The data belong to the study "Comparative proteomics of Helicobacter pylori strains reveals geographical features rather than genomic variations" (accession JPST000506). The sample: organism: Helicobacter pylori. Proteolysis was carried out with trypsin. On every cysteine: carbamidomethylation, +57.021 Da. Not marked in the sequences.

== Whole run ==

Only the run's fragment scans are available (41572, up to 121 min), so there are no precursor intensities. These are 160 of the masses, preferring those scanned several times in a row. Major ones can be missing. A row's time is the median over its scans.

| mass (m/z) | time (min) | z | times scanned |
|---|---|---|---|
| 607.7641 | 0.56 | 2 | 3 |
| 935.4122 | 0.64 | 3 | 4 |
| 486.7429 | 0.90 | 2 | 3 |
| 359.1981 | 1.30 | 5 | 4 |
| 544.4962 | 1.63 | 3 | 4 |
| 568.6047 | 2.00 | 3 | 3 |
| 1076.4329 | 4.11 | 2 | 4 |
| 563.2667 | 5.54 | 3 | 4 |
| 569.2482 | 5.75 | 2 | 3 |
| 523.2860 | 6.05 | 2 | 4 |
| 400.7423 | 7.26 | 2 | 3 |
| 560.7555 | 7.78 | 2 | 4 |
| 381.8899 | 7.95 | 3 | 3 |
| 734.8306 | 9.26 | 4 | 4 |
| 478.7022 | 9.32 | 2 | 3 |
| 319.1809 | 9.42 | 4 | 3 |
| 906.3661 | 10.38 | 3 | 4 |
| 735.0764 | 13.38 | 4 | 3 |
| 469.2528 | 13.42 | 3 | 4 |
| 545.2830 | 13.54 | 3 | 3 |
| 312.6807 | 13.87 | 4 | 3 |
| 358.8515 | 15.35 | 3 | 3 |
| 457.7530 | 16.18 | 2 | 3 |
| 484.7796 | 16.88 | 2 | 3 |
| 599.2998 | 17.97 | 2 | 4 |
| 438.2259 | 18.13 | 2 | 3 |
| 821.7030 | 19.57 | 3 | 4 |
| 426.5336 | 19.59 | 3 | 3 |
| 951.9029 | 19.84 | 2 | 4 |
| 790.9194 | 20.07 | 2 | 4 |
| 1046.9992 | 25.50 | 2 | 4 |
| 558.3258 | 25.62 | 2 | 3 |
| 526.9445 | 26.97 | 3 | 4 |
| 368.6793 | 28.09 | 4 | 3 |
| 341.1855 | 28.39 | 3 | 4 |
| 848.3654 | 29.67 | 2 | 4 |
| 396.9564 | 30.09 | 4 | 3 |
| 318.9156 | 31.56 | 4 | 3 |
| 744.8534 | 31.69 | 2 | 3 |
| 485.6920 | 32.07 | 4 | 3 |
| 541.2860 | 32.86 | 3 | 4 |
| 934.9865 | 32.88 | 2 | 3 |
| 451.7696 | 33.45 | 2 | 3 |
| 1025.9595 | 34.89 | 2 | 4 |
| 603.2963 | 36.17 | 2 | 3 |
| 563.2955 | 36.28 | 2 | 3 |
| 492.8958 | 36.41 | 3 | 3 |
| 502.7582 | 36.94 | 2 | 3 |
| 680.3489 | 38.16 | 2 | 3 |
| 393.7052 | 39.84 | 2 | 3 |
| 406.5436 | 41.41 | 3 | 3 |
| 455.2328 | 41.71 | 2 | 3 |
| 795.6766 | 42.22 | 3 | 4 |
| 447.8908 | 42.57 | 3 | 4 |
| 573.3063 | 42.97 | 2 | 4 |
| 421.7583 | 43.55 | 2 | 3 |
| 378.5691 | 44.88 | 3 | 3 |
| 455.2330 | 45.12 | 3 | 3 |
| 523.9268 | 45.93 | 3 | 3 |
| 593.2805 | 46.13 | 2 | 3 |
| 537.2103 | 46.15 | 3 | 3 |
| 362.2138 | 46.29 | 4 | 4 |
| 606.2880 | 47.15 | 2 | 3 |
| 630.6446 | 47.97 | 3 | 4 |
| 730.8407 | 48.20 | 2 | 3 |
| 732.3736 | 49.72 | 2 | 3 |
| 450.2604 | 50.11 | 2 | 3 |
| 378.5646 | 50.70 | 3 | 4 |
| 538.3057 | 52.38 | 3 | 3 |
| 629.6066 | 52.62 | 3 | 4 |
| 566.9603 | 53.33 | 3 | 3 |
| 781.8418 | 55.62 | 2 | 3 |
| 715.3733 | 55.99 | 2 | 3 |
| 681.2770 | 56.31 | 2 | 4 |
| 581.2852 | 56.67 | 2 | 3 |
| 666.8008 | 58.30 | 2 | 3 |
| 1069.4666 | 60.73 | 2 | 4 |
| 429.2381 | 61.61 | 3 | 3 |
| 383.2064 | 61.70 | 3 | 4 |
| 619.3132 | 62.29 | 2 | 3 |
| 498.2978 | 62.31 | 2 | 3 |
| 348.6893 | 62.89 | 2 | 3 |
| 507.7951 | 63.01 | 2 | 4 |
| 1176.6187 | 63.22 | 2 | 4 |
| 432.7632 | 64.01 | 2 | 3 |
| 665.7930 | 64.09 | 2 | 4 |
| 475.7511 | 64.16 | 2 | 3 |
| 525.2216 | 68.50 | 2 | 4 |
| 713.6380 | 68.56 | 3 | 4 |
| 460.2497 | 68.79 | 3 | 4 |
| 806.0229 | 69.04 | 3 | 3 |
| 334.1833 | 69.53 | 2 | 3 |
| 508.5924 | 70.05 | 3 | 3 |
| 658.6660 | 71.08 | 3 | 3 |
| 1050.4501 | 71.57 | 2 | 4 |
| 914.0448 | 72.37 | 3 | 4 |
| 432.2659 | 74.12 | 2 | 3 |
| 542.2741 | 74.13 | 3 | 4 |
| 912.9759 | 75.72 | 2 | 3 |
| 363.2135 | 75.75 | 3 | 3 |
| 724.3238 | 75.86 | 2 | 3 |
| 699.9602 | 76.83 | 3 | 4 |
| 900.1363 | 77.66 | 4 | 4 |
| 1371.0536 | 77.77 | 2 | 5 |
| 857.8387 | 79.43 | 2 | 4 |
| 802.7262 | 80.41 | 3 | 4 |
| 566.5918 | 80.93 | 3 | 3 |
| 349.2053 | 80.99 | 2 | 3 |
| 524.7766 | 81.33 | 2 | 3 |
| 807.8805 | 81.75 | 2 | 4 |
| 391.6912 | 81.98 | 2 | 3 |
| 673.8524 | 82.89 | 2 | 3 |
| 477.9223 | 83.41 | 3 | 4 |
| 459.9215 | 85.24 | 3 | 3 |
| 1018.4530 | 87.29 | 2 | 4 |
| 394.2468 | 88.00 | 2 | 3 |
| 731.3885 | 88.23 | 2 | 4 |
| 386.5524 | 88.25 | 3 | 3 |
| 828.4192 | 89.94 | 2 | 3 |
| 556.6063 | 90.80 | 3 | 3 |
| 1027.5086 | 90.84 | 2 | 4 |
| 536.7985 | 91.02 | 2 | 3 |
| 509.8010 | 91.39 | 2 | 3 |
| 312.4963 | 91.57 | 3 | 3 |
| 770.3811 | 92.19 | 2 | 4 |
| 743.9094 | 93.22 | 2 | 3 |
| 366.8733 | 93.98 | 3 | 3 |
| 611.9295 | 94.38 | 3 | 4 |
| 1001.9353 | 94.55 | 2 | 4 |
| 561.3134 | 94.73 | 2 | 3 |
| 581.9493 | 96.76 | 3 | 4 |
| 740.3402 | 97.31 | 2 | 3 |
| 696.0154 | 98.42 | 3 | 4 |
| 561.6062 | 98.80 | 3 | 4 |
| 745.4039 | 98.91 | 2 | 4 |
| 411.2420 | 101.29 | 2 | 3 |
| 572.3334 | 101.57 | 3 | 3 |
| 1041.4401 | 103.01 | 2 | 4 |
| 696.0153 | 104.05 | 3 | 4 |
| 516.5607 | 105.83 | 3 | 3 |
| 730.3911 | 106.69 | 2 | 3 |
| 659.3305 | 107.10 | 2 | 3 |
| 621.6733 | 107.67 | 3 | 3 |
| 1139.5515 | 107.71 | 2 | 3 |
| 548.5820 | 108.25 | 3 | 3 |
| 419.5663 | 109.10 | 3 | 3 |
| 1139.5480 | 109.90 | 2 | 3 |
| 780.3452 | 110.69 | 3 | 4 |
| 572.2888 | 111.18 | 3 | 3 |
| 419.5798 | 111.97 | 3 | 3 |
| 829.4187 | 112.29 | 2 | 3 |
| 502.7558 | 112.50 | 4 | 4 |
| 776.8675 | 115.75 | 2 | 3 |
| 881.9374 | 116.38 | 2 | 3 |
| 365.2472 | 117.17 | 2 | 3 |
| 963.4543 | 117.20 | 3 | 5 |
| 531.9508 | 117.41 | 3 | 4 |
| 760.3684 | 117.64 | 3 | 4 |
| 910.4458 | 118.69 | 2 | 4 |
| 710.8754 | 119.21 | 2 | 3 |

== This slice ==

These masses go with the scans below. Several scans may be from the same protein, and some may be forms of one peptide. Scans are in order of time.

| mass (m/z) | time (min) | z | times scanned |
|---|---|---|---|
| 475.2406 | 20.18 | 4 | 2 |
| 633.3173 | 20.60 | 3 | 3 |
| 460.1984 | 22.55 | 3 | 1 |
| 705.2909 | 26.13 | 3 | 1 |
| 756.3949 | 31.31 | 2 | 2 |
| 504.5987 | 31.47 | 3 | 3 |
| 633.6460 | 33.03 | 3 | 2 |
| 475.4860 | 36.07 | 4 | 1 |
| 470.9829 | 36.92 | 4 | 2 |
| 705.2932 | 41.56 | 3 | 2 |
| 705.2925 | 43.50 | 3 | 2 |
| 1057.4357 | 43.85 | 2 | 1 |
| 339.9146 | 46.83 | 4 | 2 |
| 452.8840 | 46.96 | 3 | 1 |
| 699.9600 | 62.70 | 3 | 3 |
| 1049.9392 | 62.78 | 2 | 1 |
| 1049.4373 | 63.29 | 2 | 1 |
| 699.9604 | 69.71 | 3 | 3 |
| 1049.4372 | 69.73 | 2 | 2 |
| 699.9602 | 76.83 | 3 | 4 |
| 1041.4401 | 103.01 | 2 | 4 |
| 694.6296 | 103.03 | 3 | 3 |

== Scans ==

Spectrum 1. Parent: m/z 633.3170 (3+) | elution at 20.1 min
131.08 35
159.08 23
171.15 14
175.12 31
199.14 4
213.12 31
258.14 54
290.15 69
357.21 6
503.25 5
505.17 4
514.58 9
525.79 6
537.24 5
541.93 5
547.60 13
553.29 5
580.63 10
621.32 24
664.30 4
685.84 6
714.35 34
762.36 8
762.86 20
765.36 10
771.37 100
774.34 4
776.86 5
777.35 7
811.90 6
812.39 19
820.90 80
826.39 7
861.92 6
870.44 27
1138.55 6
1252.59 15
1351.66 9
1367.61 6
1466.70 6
Matched peaks: y1 +R at 175.12, y2 +D at 290.15, y10 2+ at 621.32, y11 2+ +E at 685.84, y12 2+ +G at 714.35, y13 2+ +N at 771.37, y14 2+ +V at 820.90, y14 3+ at 547.60, y15 2+ +V at 870.44, y15 3+ at 580.63, b2 +SA at 159.08, b3 +V at 258.14, b4 +V at 357.21, y6-NH3 at 774.34, y13-NH3 2+ at 762.86, y14-H2O 2+ at 811.90, y14-NH3 2+ at 812.39, y15-NH3 2+ at 861.92, b8-NH3 at 777.35, a2 at 131.08, internal VV-CO at 171.15, internal VV at 199.14
Proposed peptide: SAVVNGEHVTITERDDR - near certain, 99%
Protein: a variant or close relative of Fumarate reductase flavoprotein subunit (frdA, O06913)

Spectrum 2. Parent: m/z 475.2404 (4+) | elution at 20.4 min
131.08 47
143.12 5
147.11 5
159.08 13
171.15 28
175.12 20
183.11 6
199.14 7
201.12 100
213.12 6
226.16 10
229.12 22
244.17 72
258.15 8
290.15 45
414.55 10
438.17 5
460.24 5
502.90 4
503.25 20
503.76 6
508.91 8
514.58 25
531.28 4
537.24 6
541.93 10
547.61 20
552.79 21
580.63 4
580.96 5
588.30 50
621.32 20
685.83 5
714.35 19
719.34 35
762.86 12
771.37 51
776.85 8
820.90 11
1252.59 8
Same neutral mass as scan 1, at another charge and at about the same time. Recurring here: scan 1's y2, y10 2+, y11 2+, y12 2+, y13 2+, y14 2+, y14 3+ and y15 3+.
Matched peaks: y1 +R at 175.12, y2 +D at 290.15, y9 2+ at 552.79, y10 2+ +H at 621.32, y10 3+ at 414.55, y11 2+ +E at 685.83, y12 2+ +G at 714.35, y13 2+ +N at 771.37, y13 3+ at 514.58, y14 2+ +V at 820.90, y14 3+ at 547.61, y15 3+ +V at 580.63, b2 +SA at 159.08, b3 +V at 258.15, y13-NH3 2+ at 762.86, a2 at 131.08, internal VV-CO at 171.15, internal VT-H2O at 183.11, internal VV at 199.14, internal VT at 201.12, internal NGEH at 438.17, y15 3+ isotope at 580.96
Proposed peptide: SAVVNGEHVTITERDDR - near certain, 99%
Protein: a variant or close relative of Fumarate reductase flavoprotein subunit (frdA, O06913)
Looks chimeric with: DLMGATDPK [z=2] - y1 at 147.11, b2 at 229.12, y2 at 244.17, y4 at 460.24, y5 at 531.28, y6 at 588.30, y7 at 719.34

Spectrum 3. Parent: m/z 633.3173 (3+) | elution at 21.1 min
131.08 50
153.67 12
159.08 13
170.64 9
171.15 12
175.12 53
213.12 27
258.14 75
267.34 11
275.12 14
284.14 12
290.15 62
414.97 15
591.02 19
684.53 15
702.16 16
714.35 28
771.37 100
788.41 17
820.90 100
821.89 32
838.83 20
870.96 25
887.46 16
Same precursor as scan 1. The peaks in common include that scan's b2, b3, y1, y2, y12 2+, y13 2+ and y14 2+.
Matched peaks: y1 +R at 175.12, y2 +D at 290.15, y12 2+ at 714.35, y13 2+ +N at 771.37, y14 2+ +V at 820.90, b2 +SA at 159.08, b3 +V at 258.14, a2 at 131.08
Proposed peptide: SAVVNGEHVTITERDDR - very likely, 90%
Protein: a variant or close relative of Fumarate reductase flavoprotein subunit (frdA, O06913)

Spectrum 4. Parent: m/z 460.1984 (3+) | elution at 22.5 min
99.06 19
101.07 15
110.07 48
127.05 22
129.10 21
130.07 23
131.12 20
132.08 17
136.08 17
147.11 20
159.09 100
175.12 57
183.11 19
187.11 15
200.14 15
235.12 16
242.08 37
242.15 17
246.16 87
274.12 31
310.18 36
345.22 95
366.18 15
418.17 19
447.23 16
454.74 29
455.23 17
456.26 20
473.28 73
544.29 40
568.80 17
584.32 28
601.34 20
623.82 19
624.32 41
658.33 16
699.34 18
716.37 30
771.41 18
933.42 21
Matched peaks: y1 +R at 175.12, y2 +A at 246.16, y3 +V at 345.22, y4 +Q at 473.28, y5 +Q at 601.34, y6 +D at 716.37, y8 +GC at 933.42, y4-NH3 at 456.26, y5-NH3 at 584.32, y6-NH3 at 699.34, b2-H2O at 127.05, b3-H2O at 242.08, immonium Q at 101.07, immonium W at 159.09
Proposed peptide: GSDWGCDQQVAR - near certain, 99%
Protein: Fumarate reductase flavoprotein subunit (frdA, O06913)

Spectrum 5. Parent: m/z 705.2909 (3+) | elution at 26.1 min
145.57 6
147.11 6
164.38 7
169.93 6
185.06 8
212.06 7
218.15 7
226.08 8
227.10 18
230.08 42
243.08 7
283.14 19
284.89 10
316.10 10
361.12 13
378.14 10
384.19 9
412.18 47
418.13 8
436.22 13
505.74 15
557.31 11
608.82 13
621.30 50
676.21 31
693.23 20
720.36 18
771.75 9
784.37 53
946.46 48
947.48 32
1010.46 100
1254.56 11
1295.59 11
Matched peaks: y1 +K at 147.11, y4 +AM[Oxidation]A at 436.22, y6 +GQ at 621.30, y7 +Y at 784.37, y9 +PE at 1010.46, y9 2+ at 505.74, b2 +DN at 230.08, b3 +M at 361.12, b6 +QGM[Oxidation] at 693.23, y6-CH4SO at 557.31, y9-CH4SO at 946.46, b2-H2O at 212.06, b6-NH3 at 676.21, internal EP at 227.10, internal PAN at 283.14, internal PANE at 412.18
Proposed peptide: DNMQGM[Oxidation]PANEPEYGQAM[Oxidation]AK - very likely, 95%
Protein: a variant or close relative of Fumarate reductase flavoprotein subunit (frdA, O06913)

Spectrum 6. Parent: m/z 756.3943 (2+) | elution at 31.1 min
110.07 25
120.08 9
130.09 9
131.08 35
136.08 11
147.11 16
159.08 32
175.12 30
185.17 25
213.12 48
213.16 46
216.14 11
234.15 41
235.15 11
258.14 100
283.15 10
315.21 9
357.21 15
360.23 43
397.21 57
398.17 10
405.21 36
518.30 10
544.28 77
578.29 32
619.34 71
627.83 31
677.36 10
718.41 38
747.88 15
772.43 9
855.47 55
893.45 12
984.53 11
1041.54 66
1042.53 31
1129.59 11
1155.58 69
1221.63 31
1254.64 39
Against scan 1, this peptide measures about 386.16 Da lighter. Recurring here: that scan's b2, b3, b4 and y1. Moved by the same mass, divided by the ion's charge: scan 1's y13 2+ to 578.29 (y10 2+ here), y14 2+ to 627.83 (y11 2+ here), y15 2+ to 677.36 (y12 2+ here).
Matched peaks: y1 +R at 175.12, y3 +TE at 405.21, y4 +I at 518.30, y5 +T at 619.34, y6 +V at 718.41, y7 +H at 855.47, y9 +GE at 1041.54, y10 +N at 1155.58, y10 2+ at 578.29, y11 +V at 1254.64, y11 2+ at 627.83, y12 2+ +V at 677.36, b2 +SA at 159.08, b3 +V at 258.14, b4 +V at 357.21, b9 at 893.45, a2 at 131.08, parent-NH3 2+ at 747.88, immonium H at 110.07
Proposed peptide: SAVVNGEHVTITER - near certain, 99%
Protein: a variant or close relative of Fumarate reductase flavoprotein subunit (frdA, O06913)

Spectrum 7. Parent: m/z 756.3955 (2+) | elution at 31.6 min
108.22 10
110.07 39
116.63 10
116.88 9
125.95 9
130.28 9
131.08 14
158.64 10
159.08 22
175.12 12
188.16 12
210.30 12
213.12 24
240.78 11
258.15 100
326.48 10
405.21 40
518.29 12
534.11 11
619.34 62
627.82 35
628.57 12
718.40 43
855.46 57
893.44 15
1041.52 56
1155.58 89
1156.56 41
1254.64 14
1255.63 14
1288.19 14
Same precursor as scan 6. Shared peaks include that scan's y4, y5, y6, y7, y9, y10, y11 and y11 2+.
Matched peaks: y1 +R at 175.12, y3 +TE at 405.21, y4 +I at 518.29, y5 +T at 619.34, y6 +V at 718.40, y7 +H at 855.46, y9 +GE at 1041.52, y10 +N at 1155.58, y11 +V at 1254.64, y11 2+ at 627.82, b2 +SA at 159.08, b3 +V at 258.15, b9 at 893.44, a2 at 131.08, immonium H at 110.07
Proposed peptide: SAVVNGEHVTITER - near certain, 99%
Protein: a variant or close relative of Fumarate reductase flavoprotein subunit (frdA, O06913)

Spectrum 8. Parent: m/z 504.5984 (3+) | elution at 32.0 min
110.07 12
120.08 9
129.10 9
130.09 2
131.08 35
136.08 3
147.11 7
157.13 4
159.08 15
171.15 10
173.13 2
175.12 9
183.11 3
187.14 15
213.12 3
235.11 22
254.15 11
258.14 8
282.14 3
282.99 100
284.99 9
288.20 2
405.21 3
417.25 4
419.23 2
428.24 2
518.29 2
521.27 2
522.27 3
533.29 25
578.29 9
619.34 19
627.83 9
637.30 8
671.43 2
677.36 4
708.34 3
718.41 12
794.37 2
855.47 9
The same neutral mass as scan 6, at another charge. Shared peaks include scan 6's y3, y4, y5, y6, y7, y10 2+, y11 2+ and y12 2+.
Matched peaks: y1 +R at 175.12, y3 +TE at 405.21, y4 +I at 518.29, y5 +T at 619.34, y6 +V at 718.41, y7 +H at 855.47, y7 2+ at 428.24, y9 2+ +GE at 521.27, y10 2+ +N at 578.29, y11 2+ +V at 627.83, y12 2+ +V at 677.36, b2 +SA at 159.08, b3 +V at 258.14, b8 at 794.37, y7-H2O 2+ at 419.23, a2 at 131.08, immonium H at 110.07
Proposed peptide: SAVVNGEHVTITER - near certain, 99%
Protein: a variant or close relative of Fumarate reductase flavoprotein subunit (frdA, O06913)

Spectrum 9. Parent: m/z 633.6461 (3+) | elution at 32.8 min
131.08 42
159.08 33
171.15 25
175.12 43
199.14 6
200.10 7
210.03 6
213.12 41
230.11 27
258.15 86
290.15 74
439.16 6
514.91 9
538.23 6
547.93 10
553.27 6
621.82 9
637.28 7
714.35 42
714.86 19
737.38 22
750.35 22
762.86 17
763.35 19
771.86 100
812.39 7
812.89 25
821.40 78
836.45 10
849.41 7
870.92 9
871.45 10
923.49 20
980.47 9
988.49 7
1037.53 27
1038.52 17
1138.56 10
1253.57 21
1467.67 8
Compared with scan 2, the neutral mass is about 0.98 Da heavier. Shared peaks include scan 2's b2, b3, y1, y2 and y12 2+. Moved by the same mass, divided by the ion's charge: scan 2's y13 2+ to 771.86, y14 2+ to 821.40, y14 3+ to 547.93.
Matched peaks: y1 +R at 175.12, y2 +D at 290.15, y12 2+ at 714.35, y13 2+ +N[Deamidated] at 771.86, y14 2+ +V at 821.40, y14 3+ at 547.93, b2 +SA at 159.08, b3 +V at 258.15, y13-H2O 2+ at 762.86, y13-NH3 2+ at 763.35, y14-H2O 2+ at 812.39, a2 at 131.08, internal VV-CO at 171.15, internal VV at 199.14, internal N[Deamidated]GEH at 439.16
Proposed peptide: SAVVN[Deamidated]GEHVTITERDDR - very likely, 90%
Protein: a variant or close relative of Fumarate reductase flavoprotein subunit (frdA, O06913)

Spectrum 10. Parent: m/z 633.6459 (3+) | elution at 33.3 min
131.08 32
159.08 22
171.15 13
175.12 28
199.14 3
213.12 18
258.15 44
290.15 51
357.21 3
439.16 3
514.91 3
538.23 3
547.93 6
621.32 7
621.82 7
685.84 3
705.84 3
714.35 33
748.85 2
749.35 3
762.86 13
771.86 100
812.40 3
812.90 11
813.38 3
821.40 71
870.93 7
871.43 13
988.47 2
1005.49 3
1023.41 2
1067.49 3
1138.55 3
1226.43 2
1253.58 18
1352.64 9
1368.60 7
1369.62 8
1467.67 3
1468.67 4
The same precursor as scan 9. Recurring here: that scan's b2, b3, y1, y2, y12 2+, y13 2+, y14 2+ and y14 3+.
Matched peaks: y1 +R at 175.12, y2 +D at 290.15, y8 at 1005.49, y10 2+ +HV at 621.32, y11 2+ +E at 685.84, y12 2+ +G at 714.35, y13 2+ +N[Deamidated] at 771.86, y14 2+ +V at 821.40, y14 3+ at 547.93, y15 2+ +V at 870.93, b2 +SA at 159.08, b3 +V at 258.15, b4 +V at 357.21, y8-NH3 at 988.47, y12-NH3 2+ at 705.84, y13-H2O 2+ at 762.86, y14-H2O 2+ at 812.40, a2 at 131.08, internal VV-CO at 171.15, internal VV at 199.14, internal N[Deamidated]GEH at 439.16, y10 2+ isotope at 621.82, y15 2+ isotope at 871.43
Proposed peptide: SAVVN[Deamidated]GEHVTITERDDR - near certain, 99%
Protein: a variant or close relative of Fumarate reductase flavoprotein subunit (frdA, O06913)

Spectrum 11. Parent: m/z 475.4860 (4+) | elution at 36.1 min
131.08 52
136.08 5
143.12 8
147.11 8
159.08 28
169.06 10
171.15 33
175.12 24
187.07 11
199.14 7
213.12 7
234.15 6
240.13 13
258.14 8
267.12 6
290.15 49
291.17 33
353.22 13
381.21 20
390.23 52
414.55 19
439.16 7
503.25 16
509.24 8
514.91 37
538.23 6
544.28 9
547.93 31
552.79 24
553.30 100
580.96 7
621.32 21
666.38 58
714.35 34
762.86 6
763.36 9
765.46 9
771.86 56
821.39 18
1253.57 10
Same neutral mass as scan 10, at another charge, but 3 min later. Shared peaks include scan 10's b3, y1, y2, y10 2+, y12 2+, y13 2+, y14 2+ and y14 3+.
Matched peaks: y1 +R at 175.12, y2 +D at 290.15, y8 2+ at 503.25, y9 2+ +V at 552.79, y10 2+ +H at 621.32, y10 3+ at 414.55, y12 2+ +GE at 714.35, y13 2+ +N[Deamidated] at 771.86, y13 3+ at 514.91, y14 2+ +V at 821.39, y14 3+ at 547.93, y15 3+ +V at 580.96, b2 +SA at 159.08, b3 +V at 258.14, y13-H2O 2+ at 762.86, b3-H2O at 240.13, a2 at 131.08, internal GE-H2O at 169.06, internal VV-CO at 171.15, internal GE at 187.07, internal VV at 199.14, internal N[Deamidated]GEH at 439.16, y13-H2O 2+ isotope at 763.36
Proposed peptide: SAVVN[Deamidated]GEHVTITERDDR - near certain, 99%
Protein: a variant or close relative of Fumarate reductase flavoprotein subunit (frdA, O06913)

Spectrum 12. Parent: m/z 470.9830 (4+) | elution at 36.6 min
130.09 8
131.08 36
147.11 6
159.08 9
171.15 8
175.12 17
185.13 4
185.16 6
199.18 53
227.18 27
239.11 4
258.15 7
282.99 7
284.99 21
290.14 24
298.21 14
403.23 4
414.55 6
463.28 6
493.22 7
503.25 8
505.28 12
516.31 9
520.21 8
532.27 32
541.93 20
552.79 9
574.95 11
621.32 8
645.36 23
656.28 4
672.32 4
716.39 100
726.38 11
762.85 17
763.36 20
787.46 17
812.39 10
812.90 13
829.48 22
Against scan 1, this peptide measures about 17.03 Da lighter. Shared peaks include that scan's b2, b3, y1, y2 and y10 2+. Moved by the same mass, divided by the ion's charge: scan 1's y13 2+ to 762.85, y14 2+ to 812.39, y14 3+ to 541.93, y15 3+ to 574.95.
Matched peaks: y1 +R at 175.12, y2 +D at 290.14, y8 2+ at 503.25, y9 2+ +V at 552.79, y10 2+ +H at 621.32, y10 3+ at 414.55, y13 2+ +N[Ammonia-loss]GE at 762.85, y14 2+ +V at 812.39, y14 3+ at 541.93, y15 3+ +V at 574.95, b2 +SA at 159.08, b3 +V at 258.15, a2 at 131.08, y13 2+ isotope at 763.36, y14 2+ isotope at 812.90
Proposed peptide: SAVVN[Ammonia-loss]GEHVTITERDDR - likely, 70%
Protein: a variant or close relative of Fumarate reductase flavoprotein subunit (frdA, O06913), if the peptide is right

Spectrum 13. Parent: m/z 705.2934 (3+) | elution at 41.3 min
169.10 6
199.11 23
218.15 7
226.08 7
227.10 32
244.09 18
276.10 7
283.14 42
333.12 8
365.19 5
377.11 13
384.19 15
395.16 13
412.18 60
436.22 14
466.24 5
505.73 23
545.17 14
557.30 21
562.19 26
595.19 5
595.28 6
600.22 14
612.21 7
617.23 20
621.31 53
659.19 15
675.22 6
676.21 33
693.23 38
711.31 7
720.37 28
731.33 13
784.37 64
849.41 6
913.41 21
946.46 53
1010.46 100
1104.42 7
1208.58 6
The same precursor as scan 5, but 15 min later. A modification may sit on another residue here, which would move the fragments between the two sites. Recurring here: scan 5's b6, y4, y6, y7, y9 and y9 2+.
Matched peaks: y2 +AK at 218.15, y3 +M[Oxidation] at 365.19, y4 +A at 436.22, y6 +GQ at 621.31, y7 +Y at 784.37, y8 +E at 913.41, y9 +P at 1010.46, y9 2+ at 505.73, b3 +DNM[Oxidation] at 377.11, b5 +QG at 562.19, b6 +M at 693.23, b10 at 1104.42, y6-CH4SO at 557.30, y7-CH4SO at 720.37, y8-CH4SO at 849.41, y9-CH4SO at 946.46, b5-NH3 at 545.17, b6-NH3 at 676.21, internal PA at 169.10, internal EP-CO at 199.11, internal NE-H2O at 226.08, internal EP at 227.10, internal NE at 244.09, internal M[Oxidation]Q at 276.10, internal PAN at 283.14, internal M[Oxidation]QG at 333.12, internal PANE at 412.18
Proposed peptide: DNM[Oxidation]QGMPANEPEYGQAM[Oxidation]AK - near certain, 99%
Protein: a variant or close relative of Fumarate reductase flavoprotein subunit (frdA, O06913)

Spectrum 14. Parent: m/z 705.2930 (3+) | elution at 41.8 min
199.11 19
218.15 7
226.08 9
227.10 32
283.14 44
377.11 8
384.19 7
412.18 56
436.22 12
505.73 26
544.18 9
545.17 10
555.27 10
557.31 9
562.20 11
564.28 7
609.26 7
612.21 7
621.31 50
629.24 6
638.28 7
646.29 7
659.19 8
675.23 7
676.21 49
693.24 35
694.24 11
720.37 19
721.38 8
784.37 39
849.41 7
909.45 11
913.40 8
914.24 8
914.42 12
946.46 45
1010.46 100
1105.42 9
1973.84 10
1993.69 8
Same precursor as scan 13. Shared peaks include that scan's b6, y2, y4, y6, y7, y8, y9 and y9 2+.
Matched peaks: y2 +AK at 218.15, y4 +AM[Oxidation] at 436.22, y5 +Q at 564.28, y6 +G at 621.31, y7 +Y at 784.37, y8 +E at 913.40, y9 +P at 1010.46, y9 2+ at 505.73, b3 +DNM[Oxidation] at 377.11, b5 +QG at 562.20, b6 +M at 693.24, y7-CH4SO at 720.37, y8-CH4SO at 849.41, y9-CH4SO at 946.46, b5-H2O at 544.18, b5-NH3 at 545.17, b6-CH4SO at 629.24, b6-H2O at 675.23, b6-NH3 at 676.21, internal EP-CO at 199.11, internal EP at 227.10, internal PAN at 283.14, internal PANE at 412.18, internal PANEPE at 638.28, internal PEYGQA at 646.29
Proposed peptide: DNM[Oxidation]QGMPANEPEYGQAM[Oxidation]AK - near certain, 99%
Protein: a variant or close relative of Fumarate reductase flavoprotein subunit (frdA, O06913)

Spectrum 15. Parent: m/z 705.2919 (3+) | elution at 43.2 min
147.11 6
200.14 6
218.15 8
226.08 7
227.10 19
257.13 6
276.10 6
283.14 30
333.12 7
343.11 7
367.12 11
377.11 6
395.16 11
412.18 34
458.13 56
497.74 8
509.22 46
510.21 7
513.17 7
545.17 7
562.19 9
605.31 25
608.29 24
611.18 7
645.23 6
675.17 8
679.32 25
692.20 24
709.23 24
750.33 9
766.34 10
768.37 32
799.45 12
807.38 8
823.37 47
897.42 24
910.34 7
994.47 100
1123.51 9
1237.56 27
The same precursor as scan 14. A modification may sit on another residue here, which would move the fragments between the two sites. Shared peaks include that scan's b3, b5 and y2.
Matched peaks: y1 +K at 147.11, y2 +A at 218.15, y6 at 605.31, y7 +Y at 768.37, y8 +E at 897.42, y9 +P at 994.47, y9 2+ at 497.74, y10 +E at 1123.51, y11 +N at 1237.56, b3 +DNM[Oxidation] at 377.11, b5 +QG at 562.19, b6 +M[Oxidation] at 709.23, y2-H2O at 200.14, b5-NH3 at 545.17, b6-CH4SO at 645.23, b6-NH3 at 692.20, internal EP at 227.10, internal GQA at 257.13, internal M[Oxidation]Q at 276.10, internal PAN at 283.14, internal M[Oxidation]QG at 333.12, internal PANE at 412.18
Proposed peptide: DNM[Oxidation]QGM[Oxidation]PANEPEYGQAMAK - near certain, 99%
Protein: a variant or close relative of Fumarate reductase flavoprotein subunit (frdA, O06913)

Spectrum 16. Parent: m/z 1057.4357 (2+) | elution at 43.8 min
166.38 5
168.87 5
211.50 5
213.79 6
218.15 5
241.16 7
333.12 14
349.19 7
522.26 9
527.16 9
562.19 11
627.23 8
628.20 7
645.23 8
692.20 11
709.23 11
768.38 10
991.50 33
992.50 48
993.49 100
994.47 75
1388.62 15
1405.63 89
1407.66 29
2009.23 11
Same neutral mass as scan 15, in a different charge state. Recurring here: scan 15's b5, b6, y2, y7 and y9.
Matched peaks: y2 +AK at 218.15, y3 +M at 349.19, y7 at 768.38, y9 +PE at 994.47, y13 at 1405.63, b5 at 562.19, b6 +M[Oxidation] at 709.23, y13-NH3 at 1388.62, b6-NH3 at 692.20
Proposed peptide: DNM[Oxidation]QGM[Oxidation]PANEPEYGQAMAK - very likely, 90%
Protein: a variant or close relative of Fumarate reductase flavoprotein subunit (frdA, O06913)

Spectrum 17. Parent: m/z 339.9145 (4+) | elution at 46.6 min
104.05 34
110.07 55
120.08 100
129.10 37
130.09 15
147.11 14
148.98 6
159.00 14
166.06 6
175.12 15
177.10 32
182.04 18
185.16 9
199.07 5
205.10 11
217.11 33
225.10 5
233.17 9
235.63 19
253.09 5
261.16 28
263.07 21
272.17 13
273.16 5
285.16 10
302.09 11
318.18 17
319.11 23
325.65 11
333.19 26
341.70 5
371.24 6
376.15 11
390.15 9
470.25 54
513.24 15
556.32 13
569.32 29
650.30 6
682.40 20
Matched peaks: y1 +K at 147.11, y2 +N at 261.16, y4 +HD at 513.24, y5 +H at 650.30, y5 2+ at 325.65, b2 +DM[Oxidation] at 263.07, b3 +L at 376.15, y1-H2O at 129.10, y1-NH3 at 130.09, b2-CH4SO at 199.07, internal HHD at 390.15, immonium M at 104.05, immonium H at 110.07, immonium F at 120.08
Proposed peptide: DM[Oxidation]LAFIHHDNK - very likely, 90%; alternatively DM[Oxidation]LAFIHHNDK - long shot, 10%
Protein: Fumarate reductase flavoprotein subunit (frdA, O06913)
Looks chimeric with: MGFLVHSAR [z=3] - y1 at 175.12, y3 at 333.19, y4 at 470.25, y5 at 569.32, y6 at 682.40

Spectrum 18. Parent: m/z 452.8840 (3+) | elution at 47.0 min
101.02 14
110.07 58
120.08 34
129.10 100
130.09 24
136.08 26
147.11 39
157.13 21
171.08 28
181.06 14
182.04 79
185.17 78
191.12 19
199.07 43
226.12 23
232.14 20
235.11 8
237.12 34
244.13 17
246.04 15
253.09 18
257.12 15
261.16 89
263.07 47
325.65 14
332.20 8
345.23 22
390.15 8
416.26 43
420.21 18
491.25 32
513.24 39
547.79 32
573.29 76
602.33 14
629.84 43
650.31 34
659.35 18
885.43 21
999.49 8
The same neutral mass as scan 17, at another charge and at about the same time. Recurring here: that scan's b2, y1, y2, y4, y5 and y5 2+.
Matched peaks: y1 +K at 147.11, y2 +N at 261.16, y4 +HD at 513.24, y4 2+ at 257.12, y5 +H at 650.31, y5 2+ at 325.65, y8 2+ +AFI at 491.25, y9 2+ +L at 547.79, b2 +DM[Oxidation] at 263.07, y1-H2O at 129.10, y1-NH3 at 130.09, y2-NH3 at 244.13, b2-CH4SO at 199.07, internal LAF at 332.20, internal HHD at 390.15, immonium H at 110.07, immonium F at 120.08
Proposed peptide: DM[Oxidation]LAFIHHDNK - very likely, 95%
Protein: Fumarate reductase flavoprotein subunit (frdA, O06913)

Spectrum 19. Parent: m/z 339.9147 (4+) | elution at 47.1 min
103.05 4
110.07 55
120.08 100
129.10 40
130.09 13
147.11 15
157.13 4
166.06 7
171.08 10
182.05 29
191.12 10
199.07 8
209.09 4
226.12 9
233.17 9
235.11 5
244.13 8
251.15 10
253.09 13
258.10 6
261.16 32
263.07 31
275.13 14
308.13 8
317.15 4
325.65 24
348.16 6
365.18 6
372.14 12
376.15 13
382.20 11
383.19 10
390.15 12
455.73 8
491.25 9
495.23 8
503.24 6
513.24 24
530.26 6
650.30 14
Same neutral mass as scan 18, in a different charge state and at about the same time. Recurring here: that scan's b2, y1, y2, y4, y5, y5 2+ and y8 2+.
Matched peaks: y1 +K at 147.11, y2 +N at 261.16, y4 +HD at 513.24, y5 +H at 650.30, y5 2+ at 325.65, y6 2+ +I at 382.20, y7 2+ +F at 455.73, y8 2+ +A at 491.25, b2 +DM[Oxidation] at 263.07, y1-H2O at 129.10, y1-NH3 at 130.09, y2-NH3 at 244.13, y4-H2O at 495.23, b2-CH4SO at 199.07, b4-CH4SO at 383.19, b5-CH4SO at 530.26, a3 at 348.16, internal IH at 251.15, internal HD at 253.09, internal HH at 275.13, internal HHD at 390.15, internal IHHD at 503.24, immonium H at 110.07, immonium F at 120.08
Proposed peptide: DM[Oxidation]LAFIHHDNK - very likely, 95%
Protein: Fumarate reductase flavoprotein subunit (frdA, O06913)

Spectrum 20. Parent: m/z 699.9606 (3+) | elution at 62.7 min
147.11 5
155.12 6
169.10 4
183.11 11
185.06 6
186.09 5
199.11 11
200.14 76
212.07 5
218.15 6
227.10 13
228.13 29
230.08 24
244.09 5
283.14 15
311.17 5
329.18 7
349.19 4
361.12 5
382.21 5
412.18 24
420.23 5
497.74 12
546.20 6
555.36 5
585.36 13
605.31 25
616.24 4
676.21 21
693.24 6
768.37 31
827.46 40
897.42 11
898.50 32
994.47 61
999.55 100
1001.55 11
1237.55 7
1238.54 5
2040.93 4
Against scan 5, this peptide measures about 15.99 Da lighter. The peaks in common include that scan's b2, b3, b6 and y1. Moved by the same mass, divided by the ion's charge: that scan's y4 to 420.23, y6 to 605.31, y7 to 768.37, y9 to 994.47, y9 2+ to 497.74.
Matched peaks: y1 +K at 147.11, y2 +A at 218.15, y3 +M at 349.19, y4 +A at 420.23, y6 +GQ at 605.31, y7 +Y at 768.37, y8 +E at 897.42, y9 +P at 994.47, y9 2+ at 497.74, y11 +NE at 1237.55, b2 +DN at 230.08, b3 +M at 361.12, b5 +QG at 546.20, b6 +M[Oxidation] at 693.24, y2-H2O at 200.14, b2-H2O at 212.07, b6-NH3 at 676.21, internal PAN at 283.14, internal PANE at 412.18
Proposed peptide: DNMQGM[Oxidation]PANEPEYGQAMAK - near certain, 99%
Protein: a variant or close relative of Fumarate reductase flavoprotein subunit (frdA, O06913)

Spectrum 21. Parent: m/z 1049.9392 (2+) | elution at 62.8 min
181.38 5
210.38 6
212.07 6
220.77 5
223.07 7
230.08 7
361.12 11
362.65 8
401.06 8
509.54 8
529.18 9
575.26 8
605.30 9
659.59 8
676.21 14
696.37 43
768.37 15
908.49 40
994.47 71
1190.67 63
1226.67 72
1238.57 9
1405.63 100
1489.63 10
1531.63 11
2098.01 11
Matched peaks: y6 at 605.30, y7 +Y at 768.37, y9 +PE at 994.47, y13 at 1405.63, b2 +DN at 230.08, b3 +M at 361.12, b2-H2O at 212.07, b5-NH3 at 529.18, b6-NH3 at 676.21
Proposed peptide: DNMQGM[Oxidation]PANEPEYGQAMAK as its M+1 isotope - very likely, 85%
Protein: a variant or close relative of Fumarate reductase flavoprotein subunit (frdA, O06913)

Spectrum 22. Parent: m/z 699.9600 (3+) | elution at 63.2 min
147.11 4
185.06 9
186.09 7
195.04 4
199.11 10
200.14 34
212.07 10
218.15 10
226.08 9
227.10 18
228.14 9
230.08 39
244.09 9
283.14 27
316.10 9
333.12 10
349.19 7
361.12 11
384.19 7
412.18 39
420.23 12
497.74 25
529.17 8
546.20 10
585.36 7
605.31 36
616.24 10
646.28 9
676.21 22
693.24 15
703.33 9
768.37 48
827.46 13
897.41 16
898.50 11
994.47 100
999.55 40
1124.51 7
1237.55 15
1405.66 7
The same precursor as scan 20. The peaks in common include scan 20's y3, y4, y6, y7, y8, y9, y9 2+ and y11.
Matched peaks: y1 +K at 147.11, y2 +A at 218.15, y3 +M at 349.19, y4 +A at 420.23, y6 +GQ at 605.31, y7 +Y at 768.37, y8 +E at 897.41, y9 +P at 994.47, y9 2+ at 497.74, y11 +NE at 1237.55, y13 +PA at 1405.66, y13 2+ at 703.33, b2 +DN at 230.08, b3 +M at 361.12, b5 +QG at 546.20, b6 +M[Oxidation] at 693.24, y2-H2O at 200.14, y12-NH3 2+ at 646.28, b2-H2O at 212.07, b5-NH3 at 529.17, b6-NH3 at 676.21, a3 at 333.12, internal QG at 186.09, internal EP-CO at 199.11, internal NE-H2O at 226.08, internal EP at 227.10, internal NE at 244.09, internal PAN at 283.14, internal PANE at 412.18
Proposed peptide: DNMQGM[Oxidation]PANEPEYGQAMAK - near certain, 99%
Protein: a variant or close relative of Fumarate reductase flavoprotein subunit (frdA, O06913)

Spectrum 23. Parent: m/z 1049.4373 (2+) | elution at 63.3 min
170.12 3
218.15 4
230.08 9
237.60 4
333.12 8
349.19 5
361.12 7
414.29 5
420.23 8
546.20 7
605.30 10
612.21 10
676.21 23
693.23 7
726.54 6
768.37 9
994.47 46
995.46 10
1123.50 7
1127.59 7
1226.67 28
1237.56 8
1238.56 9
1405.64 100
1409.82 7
Same neutral mass as scan 20, at another charge. Shared peaks include that scan's b6, y2, y3, y4, y6, y7, y9 and y11.
Matched peaks: y2 +AK at 218.15, y3 +M at 349.19, y4 +A at 420.23, y6 +GQ at 605.30, y7 +Y at 768.37, y9 +PE at 994.47, y10 +E at 1123.50, y11 +N at 1237.56, y13 +PA at 1405.64, b2 +DN at 230.08, b3 +M at 361.12, b5 +QG at 546.20, b6 +M[Oxidation] at 693.23, b6-NH3 at 676.21, a3 at 333.12, y11 isotope at 1238.56
Proposed peptide: DNMQGM[Oxidation]PANEPEYGQAMAK - near certain, 98%
Protein: a variant or close relative of Fumarate reductase flavoprotein subunit (frdA, O06913)

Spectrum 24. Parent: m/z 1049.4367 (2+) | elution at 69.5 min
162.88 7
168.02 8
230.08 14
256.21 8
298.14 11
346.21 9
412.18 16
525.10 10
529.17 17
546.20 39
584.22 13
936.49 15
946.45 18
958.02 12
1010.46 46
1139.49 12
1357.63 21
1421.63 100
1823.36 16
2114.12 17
Matched peaks: y9 at 1010.46, y10 +E at 1139.49, y13 +PAN at 1421.63, b2 +DN at 230.08, b5 +MQG at 546.20, y9-CH4SO at 946.45, y13-CH4SO at 1357.63, b5-NH3 at 529.17, internal PANE at 412.18
Proposed peptide: DNMQGMPANEPEYGQAM[Oxidation]AK - very likely, 90%
Protein: a variant or close relative of Fumarate reductase flavoprotein subunit (frdA, O06913)

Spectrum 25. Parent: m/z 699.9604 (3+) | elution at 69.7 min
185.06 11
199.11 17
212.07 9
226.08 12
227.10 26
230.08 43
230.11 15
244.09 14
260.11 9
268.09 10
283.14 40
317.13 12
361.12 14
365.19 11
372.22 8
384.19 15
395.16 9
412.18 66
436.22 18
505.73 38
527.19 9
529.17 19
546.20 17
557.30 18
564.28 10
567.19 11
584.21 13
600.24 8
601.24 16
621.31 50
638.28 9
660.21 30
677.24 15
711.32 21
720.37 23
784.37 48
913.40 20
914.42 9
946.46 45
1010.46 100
The same neutral mass as scan 24, at another charge and at about the same time. Shared peaks include scan 24's b2, b5 and y9.
Matched peaks: y3 +M[Oxidation]AK at 365.19, y4 +A at 436.22, y5 +Q at 564.28, y6 +G at 621.31, y7 +Y at 784.37, y8 +E at 913.40, y9 +P at 1010.46, y9 2+ at 505.73, y13 2+ at 711.32, b2 +DN at 230.08, b3 +M at 361.12, b5 +QG at 546.20, b6 +M at 677.24, y4-CH4SO at 372.22, y6-CH4SO at 557.30, y7-CH4SO at 720.37, y9-CH4SO at 946.46, b2-H2O at 212.07, b5-NH3 at 529.17, b6-NH3 at 660.21, internal EP-CO at 199.11, internal NE-H2O at 226.08, internal EP at 227.10, internal NE at 244.09, internal MQ at 260.11, internal PAN at 283.14, internal MQG at 317.13, internal PANE at 412.18, internal PANEPE at 638.28
Proposed peptide: DNMQGMPANEPEYGQAM[Oxidation]AK - near certain, 99%
Protein: a variant or close relative of Fumarate reductase flavoprotein subunit (frdA, O06913)

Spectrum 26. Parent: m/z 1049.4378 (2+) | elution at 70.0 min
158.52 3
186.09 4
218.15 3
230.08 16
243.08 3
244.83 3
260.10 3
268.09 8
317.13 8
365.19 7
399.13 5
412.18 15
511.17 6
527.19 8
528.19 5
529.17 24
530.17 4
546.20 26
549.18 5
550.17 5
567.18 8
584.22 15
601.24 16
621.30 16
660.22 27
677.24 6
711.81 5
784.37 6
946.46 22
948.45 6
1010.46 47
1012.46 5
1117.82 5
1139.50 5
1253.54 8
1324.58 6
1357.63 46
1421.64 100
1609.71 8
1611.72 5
The same precursor as scan 23, but 7 min later. A modification may sit on another residue here, which would move the fragments between the two sites. Shared peaks include that scan's b2, b5 and y2.
Matched peaks: y2 +AK at 218.15, y3 +M[Oxidation] at 365.19, y6 +GQA at 621.30, y7 +Y at 784.37, y9 +PE at 1010.46, y10 +E at 1139.50, y11 +N at 1253.54, y12 +A at 1324.58, y13 +P at 1421.64, y15 +GM at 1609.71, b2 +DN at 230.08, b5 +MQG at 546.20, b6 +M at 677.24, y9-CH4SO at 946.46, y13-CH4SO at 1357.63, b5-H2O at 528.19, b5-NH3 at 529.17, b6-NH3 at 660.22, internal QG at 186.09, internal MQG at 317.13, internal PANE at 412.18
Proposed peptide: DNMQGMPANEPEYGQAM[Oxidation]AK - near certain, 99%
Protein: a variant or close relative of Fumarate reductase flavoprotein subunit (frdA, O06913)

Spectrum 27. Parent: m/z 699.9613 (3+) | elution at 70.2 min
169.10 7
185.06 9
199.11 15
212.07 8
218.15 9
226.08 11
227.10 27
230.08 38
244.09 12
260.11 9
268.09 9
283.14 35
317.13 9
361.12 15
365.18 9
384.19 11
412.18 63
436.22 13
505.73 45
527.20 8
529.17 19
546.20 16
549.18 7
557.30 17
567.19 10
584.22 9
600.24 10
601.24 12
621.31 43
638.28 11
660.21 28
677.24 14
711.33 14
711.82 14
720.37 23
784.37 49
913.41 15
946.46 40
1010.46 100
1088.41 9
Same neutral mass as scan 26, in a different charge state and at about the same time. Shared peaks include scan 26's b2, b5, b6, y2, y3, y6, y7 and y9.
Matched peaks: y2 +AK at 218.15, y3 +M[Oxidation] at 365.18, y4 +A at 436.22, y6 +GQ at 621.31, y7 +Y at 784.37, y8 +E at 913.41, y9 +P at 1010.46, y9 2+ at 505.73, y13 2+ at 711.33, b2 +DN at 230.08, b3 +M at 361.12, b5 +QG at 546.20, b6 +M at 677.24, b10 at 1088.41, y6-CH4SO at 557.30, y7-CH4SO at 720.37, y9-CH4SO at 946.46, b2-H2O at 212.07, b5-NH3 at 529.17, b6-NH3 at 660.21, internal PA at 169.10, internal EP-CO at 199.11, internal NE-H2O at 226.08, internal EP at 227.10, internal NE at 244.09, internal MQ at 260.11, internal PAN at 283.14, internal MQG at 317.13, internal PANE at 412.18, internal PANEPE at 638.28, y13 2+ isotope at 711.82
Proposed peptide: DNMQGMPANEPEYGQAM[Oxidation]AK - near certain, 99%
Protein: a variant or close relative of Fumarate reductase flavoprotein subunit (frdA, O06913)

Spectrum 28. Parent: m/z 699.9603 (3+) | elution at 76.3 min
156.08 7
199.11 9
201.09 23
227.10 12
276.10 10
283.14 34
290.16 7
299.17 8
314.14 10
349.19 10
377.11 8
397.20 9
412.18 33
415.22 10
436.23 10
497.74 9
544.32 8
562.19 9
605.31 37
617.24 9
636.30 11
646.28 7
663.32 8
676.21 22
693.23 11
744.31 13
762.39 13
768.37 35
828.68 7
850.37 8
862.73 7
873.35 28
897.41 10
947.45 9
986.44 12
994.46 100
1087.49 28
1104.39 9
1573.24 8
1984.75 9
The same precursor as scan 20, but 14 min later. A modification may sit on another residue here, which would move the fragments between the two sites. Recurring here: scan 20's b6, y3, y6, y7, y8, y9 and y9 2+.
Matched peaks: y3 +MAK at 349.19, y6 +GQA at 605.31, y7 +Y at 768.37, y8 +E at 897.41, y9 +P at 994.46, y9 2+ at 497.74, b3 +DNM[Oxidation] at 377.11, b5 +QG at 562.19, b6 +M at 693.23, y12-NH3 2+ at 646.28, b6-NH3 at 676.21, internal EP-CO at 199.11, internal EP at 227.10, internal M[Oxidation]Q at 276.10, internal PAN at 283.14, internal PANE at 412.18
Proposed peptide: DNM[Oxidation]QGMPANEPEYGQAMAK - very likely, 90%
Protein: a variant or close relative of Fumarate reductase flavoprotein subunit (frdA, O06913)

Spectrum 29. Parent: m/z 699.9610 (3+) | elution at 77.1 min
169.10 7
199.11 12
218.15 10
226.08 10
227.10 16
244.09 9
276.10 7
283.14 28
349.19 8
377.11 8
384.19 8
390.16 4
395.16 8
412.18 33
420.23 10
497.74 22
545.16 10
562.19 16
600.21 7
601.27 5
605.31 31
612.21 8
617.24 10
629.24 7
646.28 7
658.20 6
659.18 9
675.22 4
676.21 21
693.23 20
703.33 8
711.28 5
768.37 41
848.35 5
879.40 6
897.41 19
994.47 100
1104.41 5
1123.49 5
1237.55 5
The same neutral mass as scan 23, at another charge, but 14 min later. A modification may sit on another residue here, which would move the fragments between the two sites. The peaks in common include that scan's b6, y2, y3, y4, y6, y7, y9 and y11.
Matched peaks: y2 +AK at 218.15, y3 +M at 349.19, y4 +A at 420.23, y6 +GQ at 605.31, y7 +Y at 768.37, y8 +E at 897.41, y9 +P at 994.47, y9 2+ at 497.74, y11 +NE at 1237.55, y13 2+ +PA at 703.33, b3 +DNM[Oxidation] at 377.11, b5 +QG at 562.19, b6 +M at 693.23, b10 at 1104.41, y8-H2O at 879.40, y12-NH3 2+ at 646.28, b5-NH3 at 545.16, b6-H2O at 675.22, b6-NH3 at 676.21, internal PA at 169.10, internal EP-CO at 199.11, internal NE-H2O at 226.08, internal EP at 227.10, internal NE at 244.09, internal M[Oxidation]Q at 276.10, internal PAN at 283.14, internal PEY at 390.16, internal PANE at 412.18
Proposed peptide: DNM[Oxidation]QGMPANEPEYGQAMAK - near certain, 99%
Protein: a variant or close relative of Fumarate reductase flavoprotein subunit (frdA, O06913)

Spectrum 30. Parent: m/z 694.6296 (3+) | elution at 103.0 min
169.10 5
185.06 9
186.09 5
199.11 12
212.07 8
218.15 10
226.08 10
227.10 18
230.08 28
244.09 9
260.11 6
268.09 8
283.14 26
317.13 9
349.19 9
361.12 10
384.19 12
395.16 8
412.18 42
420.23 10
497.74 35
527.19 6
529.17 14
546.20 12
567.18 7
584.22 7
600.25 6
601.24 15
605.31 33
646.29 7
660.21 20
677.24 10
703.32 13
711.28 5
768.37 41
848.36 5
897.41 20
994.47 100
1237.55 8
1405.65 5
Against scan 22, the neutral mass is about 15.99 Da lighter. The peaks in common include that scan's y6, y7, y8, y9, y9 2+, y11, y13 and y13 2+. Shifted by that mass: scan 22's b6 to 677.24.
Matched peaks: y2 +AK at 218.15, y3 +M at 349.19, y4 +A at 420.23, y6 +GQ at 605.31, y7 +Y at 768.37, y8 +E at 897.41, y9 +P at 994.47, y9 2+ at 497.74, y11 +NE at 1237.55, y13 +PA at 1405.65, y13 2+ at 703.32, b2 +DN at 230.08, b3 +M at 361.12, b5 +QG at 546.20, b6 +M at 677.24, y12-NH3 2+ at 646.29, b2-H2O at 212.07, b5-NH3 at 529.17, b6-NH3 at 660.21, internal PA at 169.10, internal QG at 186.09, internal EP-CO at 199.11, internal NE-H2O at 226.08, internal EP at 227.10, internal NE at 244.09, internal MQ at 260.11, internal PAN at 283.14, internal MQG at 317.13, internal PANE at 412.18
Proposed peptide: DNMQGMPANEPEYGQAMAK - near certain, 99%
Protein: a variant or close relative of Fumarate reductase flavoprotein subunit (frdA, O06913)

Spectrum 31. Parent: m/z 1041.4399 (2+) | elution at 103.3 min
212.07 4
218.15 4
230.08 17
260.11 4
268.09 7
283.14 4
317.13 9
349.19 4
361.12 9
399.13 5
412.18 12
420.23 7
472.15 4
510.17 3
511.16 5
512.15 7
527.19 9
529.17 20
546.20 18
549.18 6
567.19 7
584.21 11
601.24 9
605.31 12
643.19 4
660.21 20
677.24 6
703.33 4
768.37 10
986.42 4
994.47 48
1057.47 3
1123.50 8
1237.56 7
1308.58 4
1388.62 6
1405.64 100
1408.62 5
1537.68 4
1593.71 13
The same neutral mass as scan 30, in a different charge state and at about the same time. Shared peaks include scan 30's y3, y4, y6, y7, y9, y11, y13 and y13 2+.
Matched peaks: y2 +AK at 218.15, y3 +M at 349.19, y4 +A at 420.23, y6 +GQ at 605.31, y7 +Y at 768.37, y9 +PE at 994.47, y10 +E at 1123.50, y11 +N at 1237.56, y12 +A at 1308.58, y13 +P at 1405.64, y13 2+ at 703.33, y15 +GM at 1593.71, b2 +DN at 230.08, b3 +M at 361.12, b5 +QG at 546.20, b6 +M at 677.24, y13-NH3 at 1388.62, b2-H2O at 212.07, b4-NH3 at 472.15, b5-NH3 at 529.17, b6-NH3 at 660.21, internal MQ at 260.11, internal PAN at 283.14, internal MQG at 317.13, internal PANE at 412.18
Proposed peptide: DNMQGMPANEPEYGQAMAK - near certain, 99%
Protein: a variant or close relative of Fumarate reductase flavoprotein subunit (frdA, O06913)

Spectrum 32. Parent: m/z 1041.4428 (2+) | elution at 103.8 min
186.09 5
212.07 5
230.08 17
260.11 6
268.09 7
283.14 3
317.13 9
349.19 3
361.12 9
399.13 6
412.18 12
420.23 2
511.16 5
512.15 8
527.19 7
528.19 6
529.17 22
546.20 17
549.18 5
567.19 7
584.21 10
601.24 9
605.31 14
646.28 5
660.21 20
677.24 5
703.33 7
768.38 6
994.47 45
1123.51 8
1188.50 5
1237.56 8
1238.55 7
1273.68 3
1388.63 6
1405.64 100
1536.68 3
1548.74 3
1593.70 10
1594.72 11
Same neutral mass as scan 30, in a different charge state. The peaks in common include that scan's y3, y4, y6, y7, y9, y11, y13 and y13 2+.
Matched peaks: y3 +MAK at 349.19, y4 +A at 420.23, y6 +GQ at 605.31, y7 +Y at 768.38, y9 +PE at 994.47, y10 +E at 1123.51, y11 +N at 1237.56, y13 +PA at 1405.64, y13 2+ at 703.33, y14 +M at 1536.68, y15 +G at 1593.70, b2 +DN at 230.08, b3 +M at 361.12, b5 +QG at 546.20, b6 +M at 677.24, y12-NH3 2+ at 646.28, y13-NH3 at 1388.63, b2-H2O at 212.07, b5-H2O at 528.19, b5-NH3 at 529.17, b6-NH3 at 660.21, internal QG at 186.09, internal MQ at 260.11, internal PAN at 283.14, internal MQG at 317.13, internal PANE at 412.18, y15 isotope at 1594.72
Proposed peptide: DNMQGMPANEPEYGQAMAK - near certain, 99%
Protein: a variant or close relative of Fumarate reductase flavoprotein subunit (frdA, O06913)

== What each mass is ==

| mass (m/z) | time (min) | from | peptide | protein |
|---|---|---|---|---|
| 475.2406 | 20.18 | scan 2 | SAVVNGEHVTITERDDR | a variant or close relative of frdA |
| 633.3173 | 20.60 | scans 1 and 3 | SAVVNGEHVTITERDDR | a variant or close relative of frdA |
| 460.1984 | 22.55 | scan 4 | GSDWGCDQQVAR | frdA |
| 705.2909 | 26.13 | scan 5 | DNMQGM[Oxidation]PANEPEYGQAM[Oxidation]AK | a variant or close relative of frdA |
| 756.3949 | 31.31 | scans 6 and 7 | SAVVNGEHVTITER | a variant or close relative of frdA |
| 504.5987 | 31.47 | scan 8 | SAVVNGEHVTITER | a variant or close relative of frdA |
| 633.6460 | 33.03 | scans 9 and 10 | SAVVN[Deamidated]GEHVTITERDDR | a variant or close relative of frdA |
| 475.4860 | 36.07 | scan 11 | SAVVN[Deamidated]GEHVTITERDDR | a variant or close relative of frdA |
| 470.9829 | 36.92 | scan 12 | SAVVN[Ammonia-loss]GEHVTITERDDR (uncertain) | a variant or close relative of frdA, if the peptide is right |
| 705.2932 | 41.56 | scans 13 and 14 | DNM[Oxidation]QGMPANEPEYGQAM[Oxidation]AK | a variant or close relative of frdA |
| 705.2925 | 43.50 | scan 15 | DNM[Oxidation]QGM[Oxidation]PANEPEYGQAMAK | a variant or close relative of frdA |
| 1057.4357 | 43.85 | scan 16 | DNM[Oxidation]QGM[Oxidation]PANEPEYGQAMAK | a variant or close relative of frdA |
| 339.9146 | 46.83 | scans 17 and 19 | DM[Oxidation]LAFIHHDNK | frdA |
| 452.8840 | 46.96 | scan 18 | DM[Oxidation]LAFIHHDNK | frdA |
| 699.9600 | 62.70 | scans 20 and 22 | DNMQGM[Oxidation]PANEPEYGQAMAK | a variant or close relative of frdA |
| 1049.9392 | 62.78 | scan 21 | DNMQGM[Oxidation]PANEPEYGQAMAK as its M+1 isotope | a variant or close relative of frdA |
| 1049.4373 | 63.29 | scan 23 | DNMQGM[Oxidation]PANEPEYGQAMAK | a variant or close relative of frdA |
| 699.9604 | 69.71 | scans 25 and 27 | DNMQGMPANEPEYGQAM[Oxidation]AK | a variant or close relative of frdA |
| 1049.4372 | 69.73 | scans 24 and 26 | DNMQGMPANEPEYGQAM[Oxidation]AK | a variant or close relative of frdA |
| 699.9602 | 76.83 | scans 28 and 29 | DNM[Oxidation]QGMPANEPEYGQAMAK | a variant or close relative of frdA |
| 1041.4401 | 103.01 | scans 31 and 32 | DNMQGMPANEPEYGQAMAK | a variant or close relative of frdA |
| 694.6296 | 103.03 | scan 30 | DNMQGMPANEPEYGQAMAK | a variant or close relative of frdA |

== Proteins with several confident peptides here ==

- Scans 1, 2, 3, 4, 5, 6, 7, 8, 9, 10, 11, 13, 14, 15, 16, 17, 18, 19, 20, 21, 22, 23, 24, 25, 26, 27, 28, 29, 30, 31 and 32: 5 peptides of Fumarate reductase flavoprotein subunit (frdA, O06913) or of its close relatives. Scan 12 may belong here too.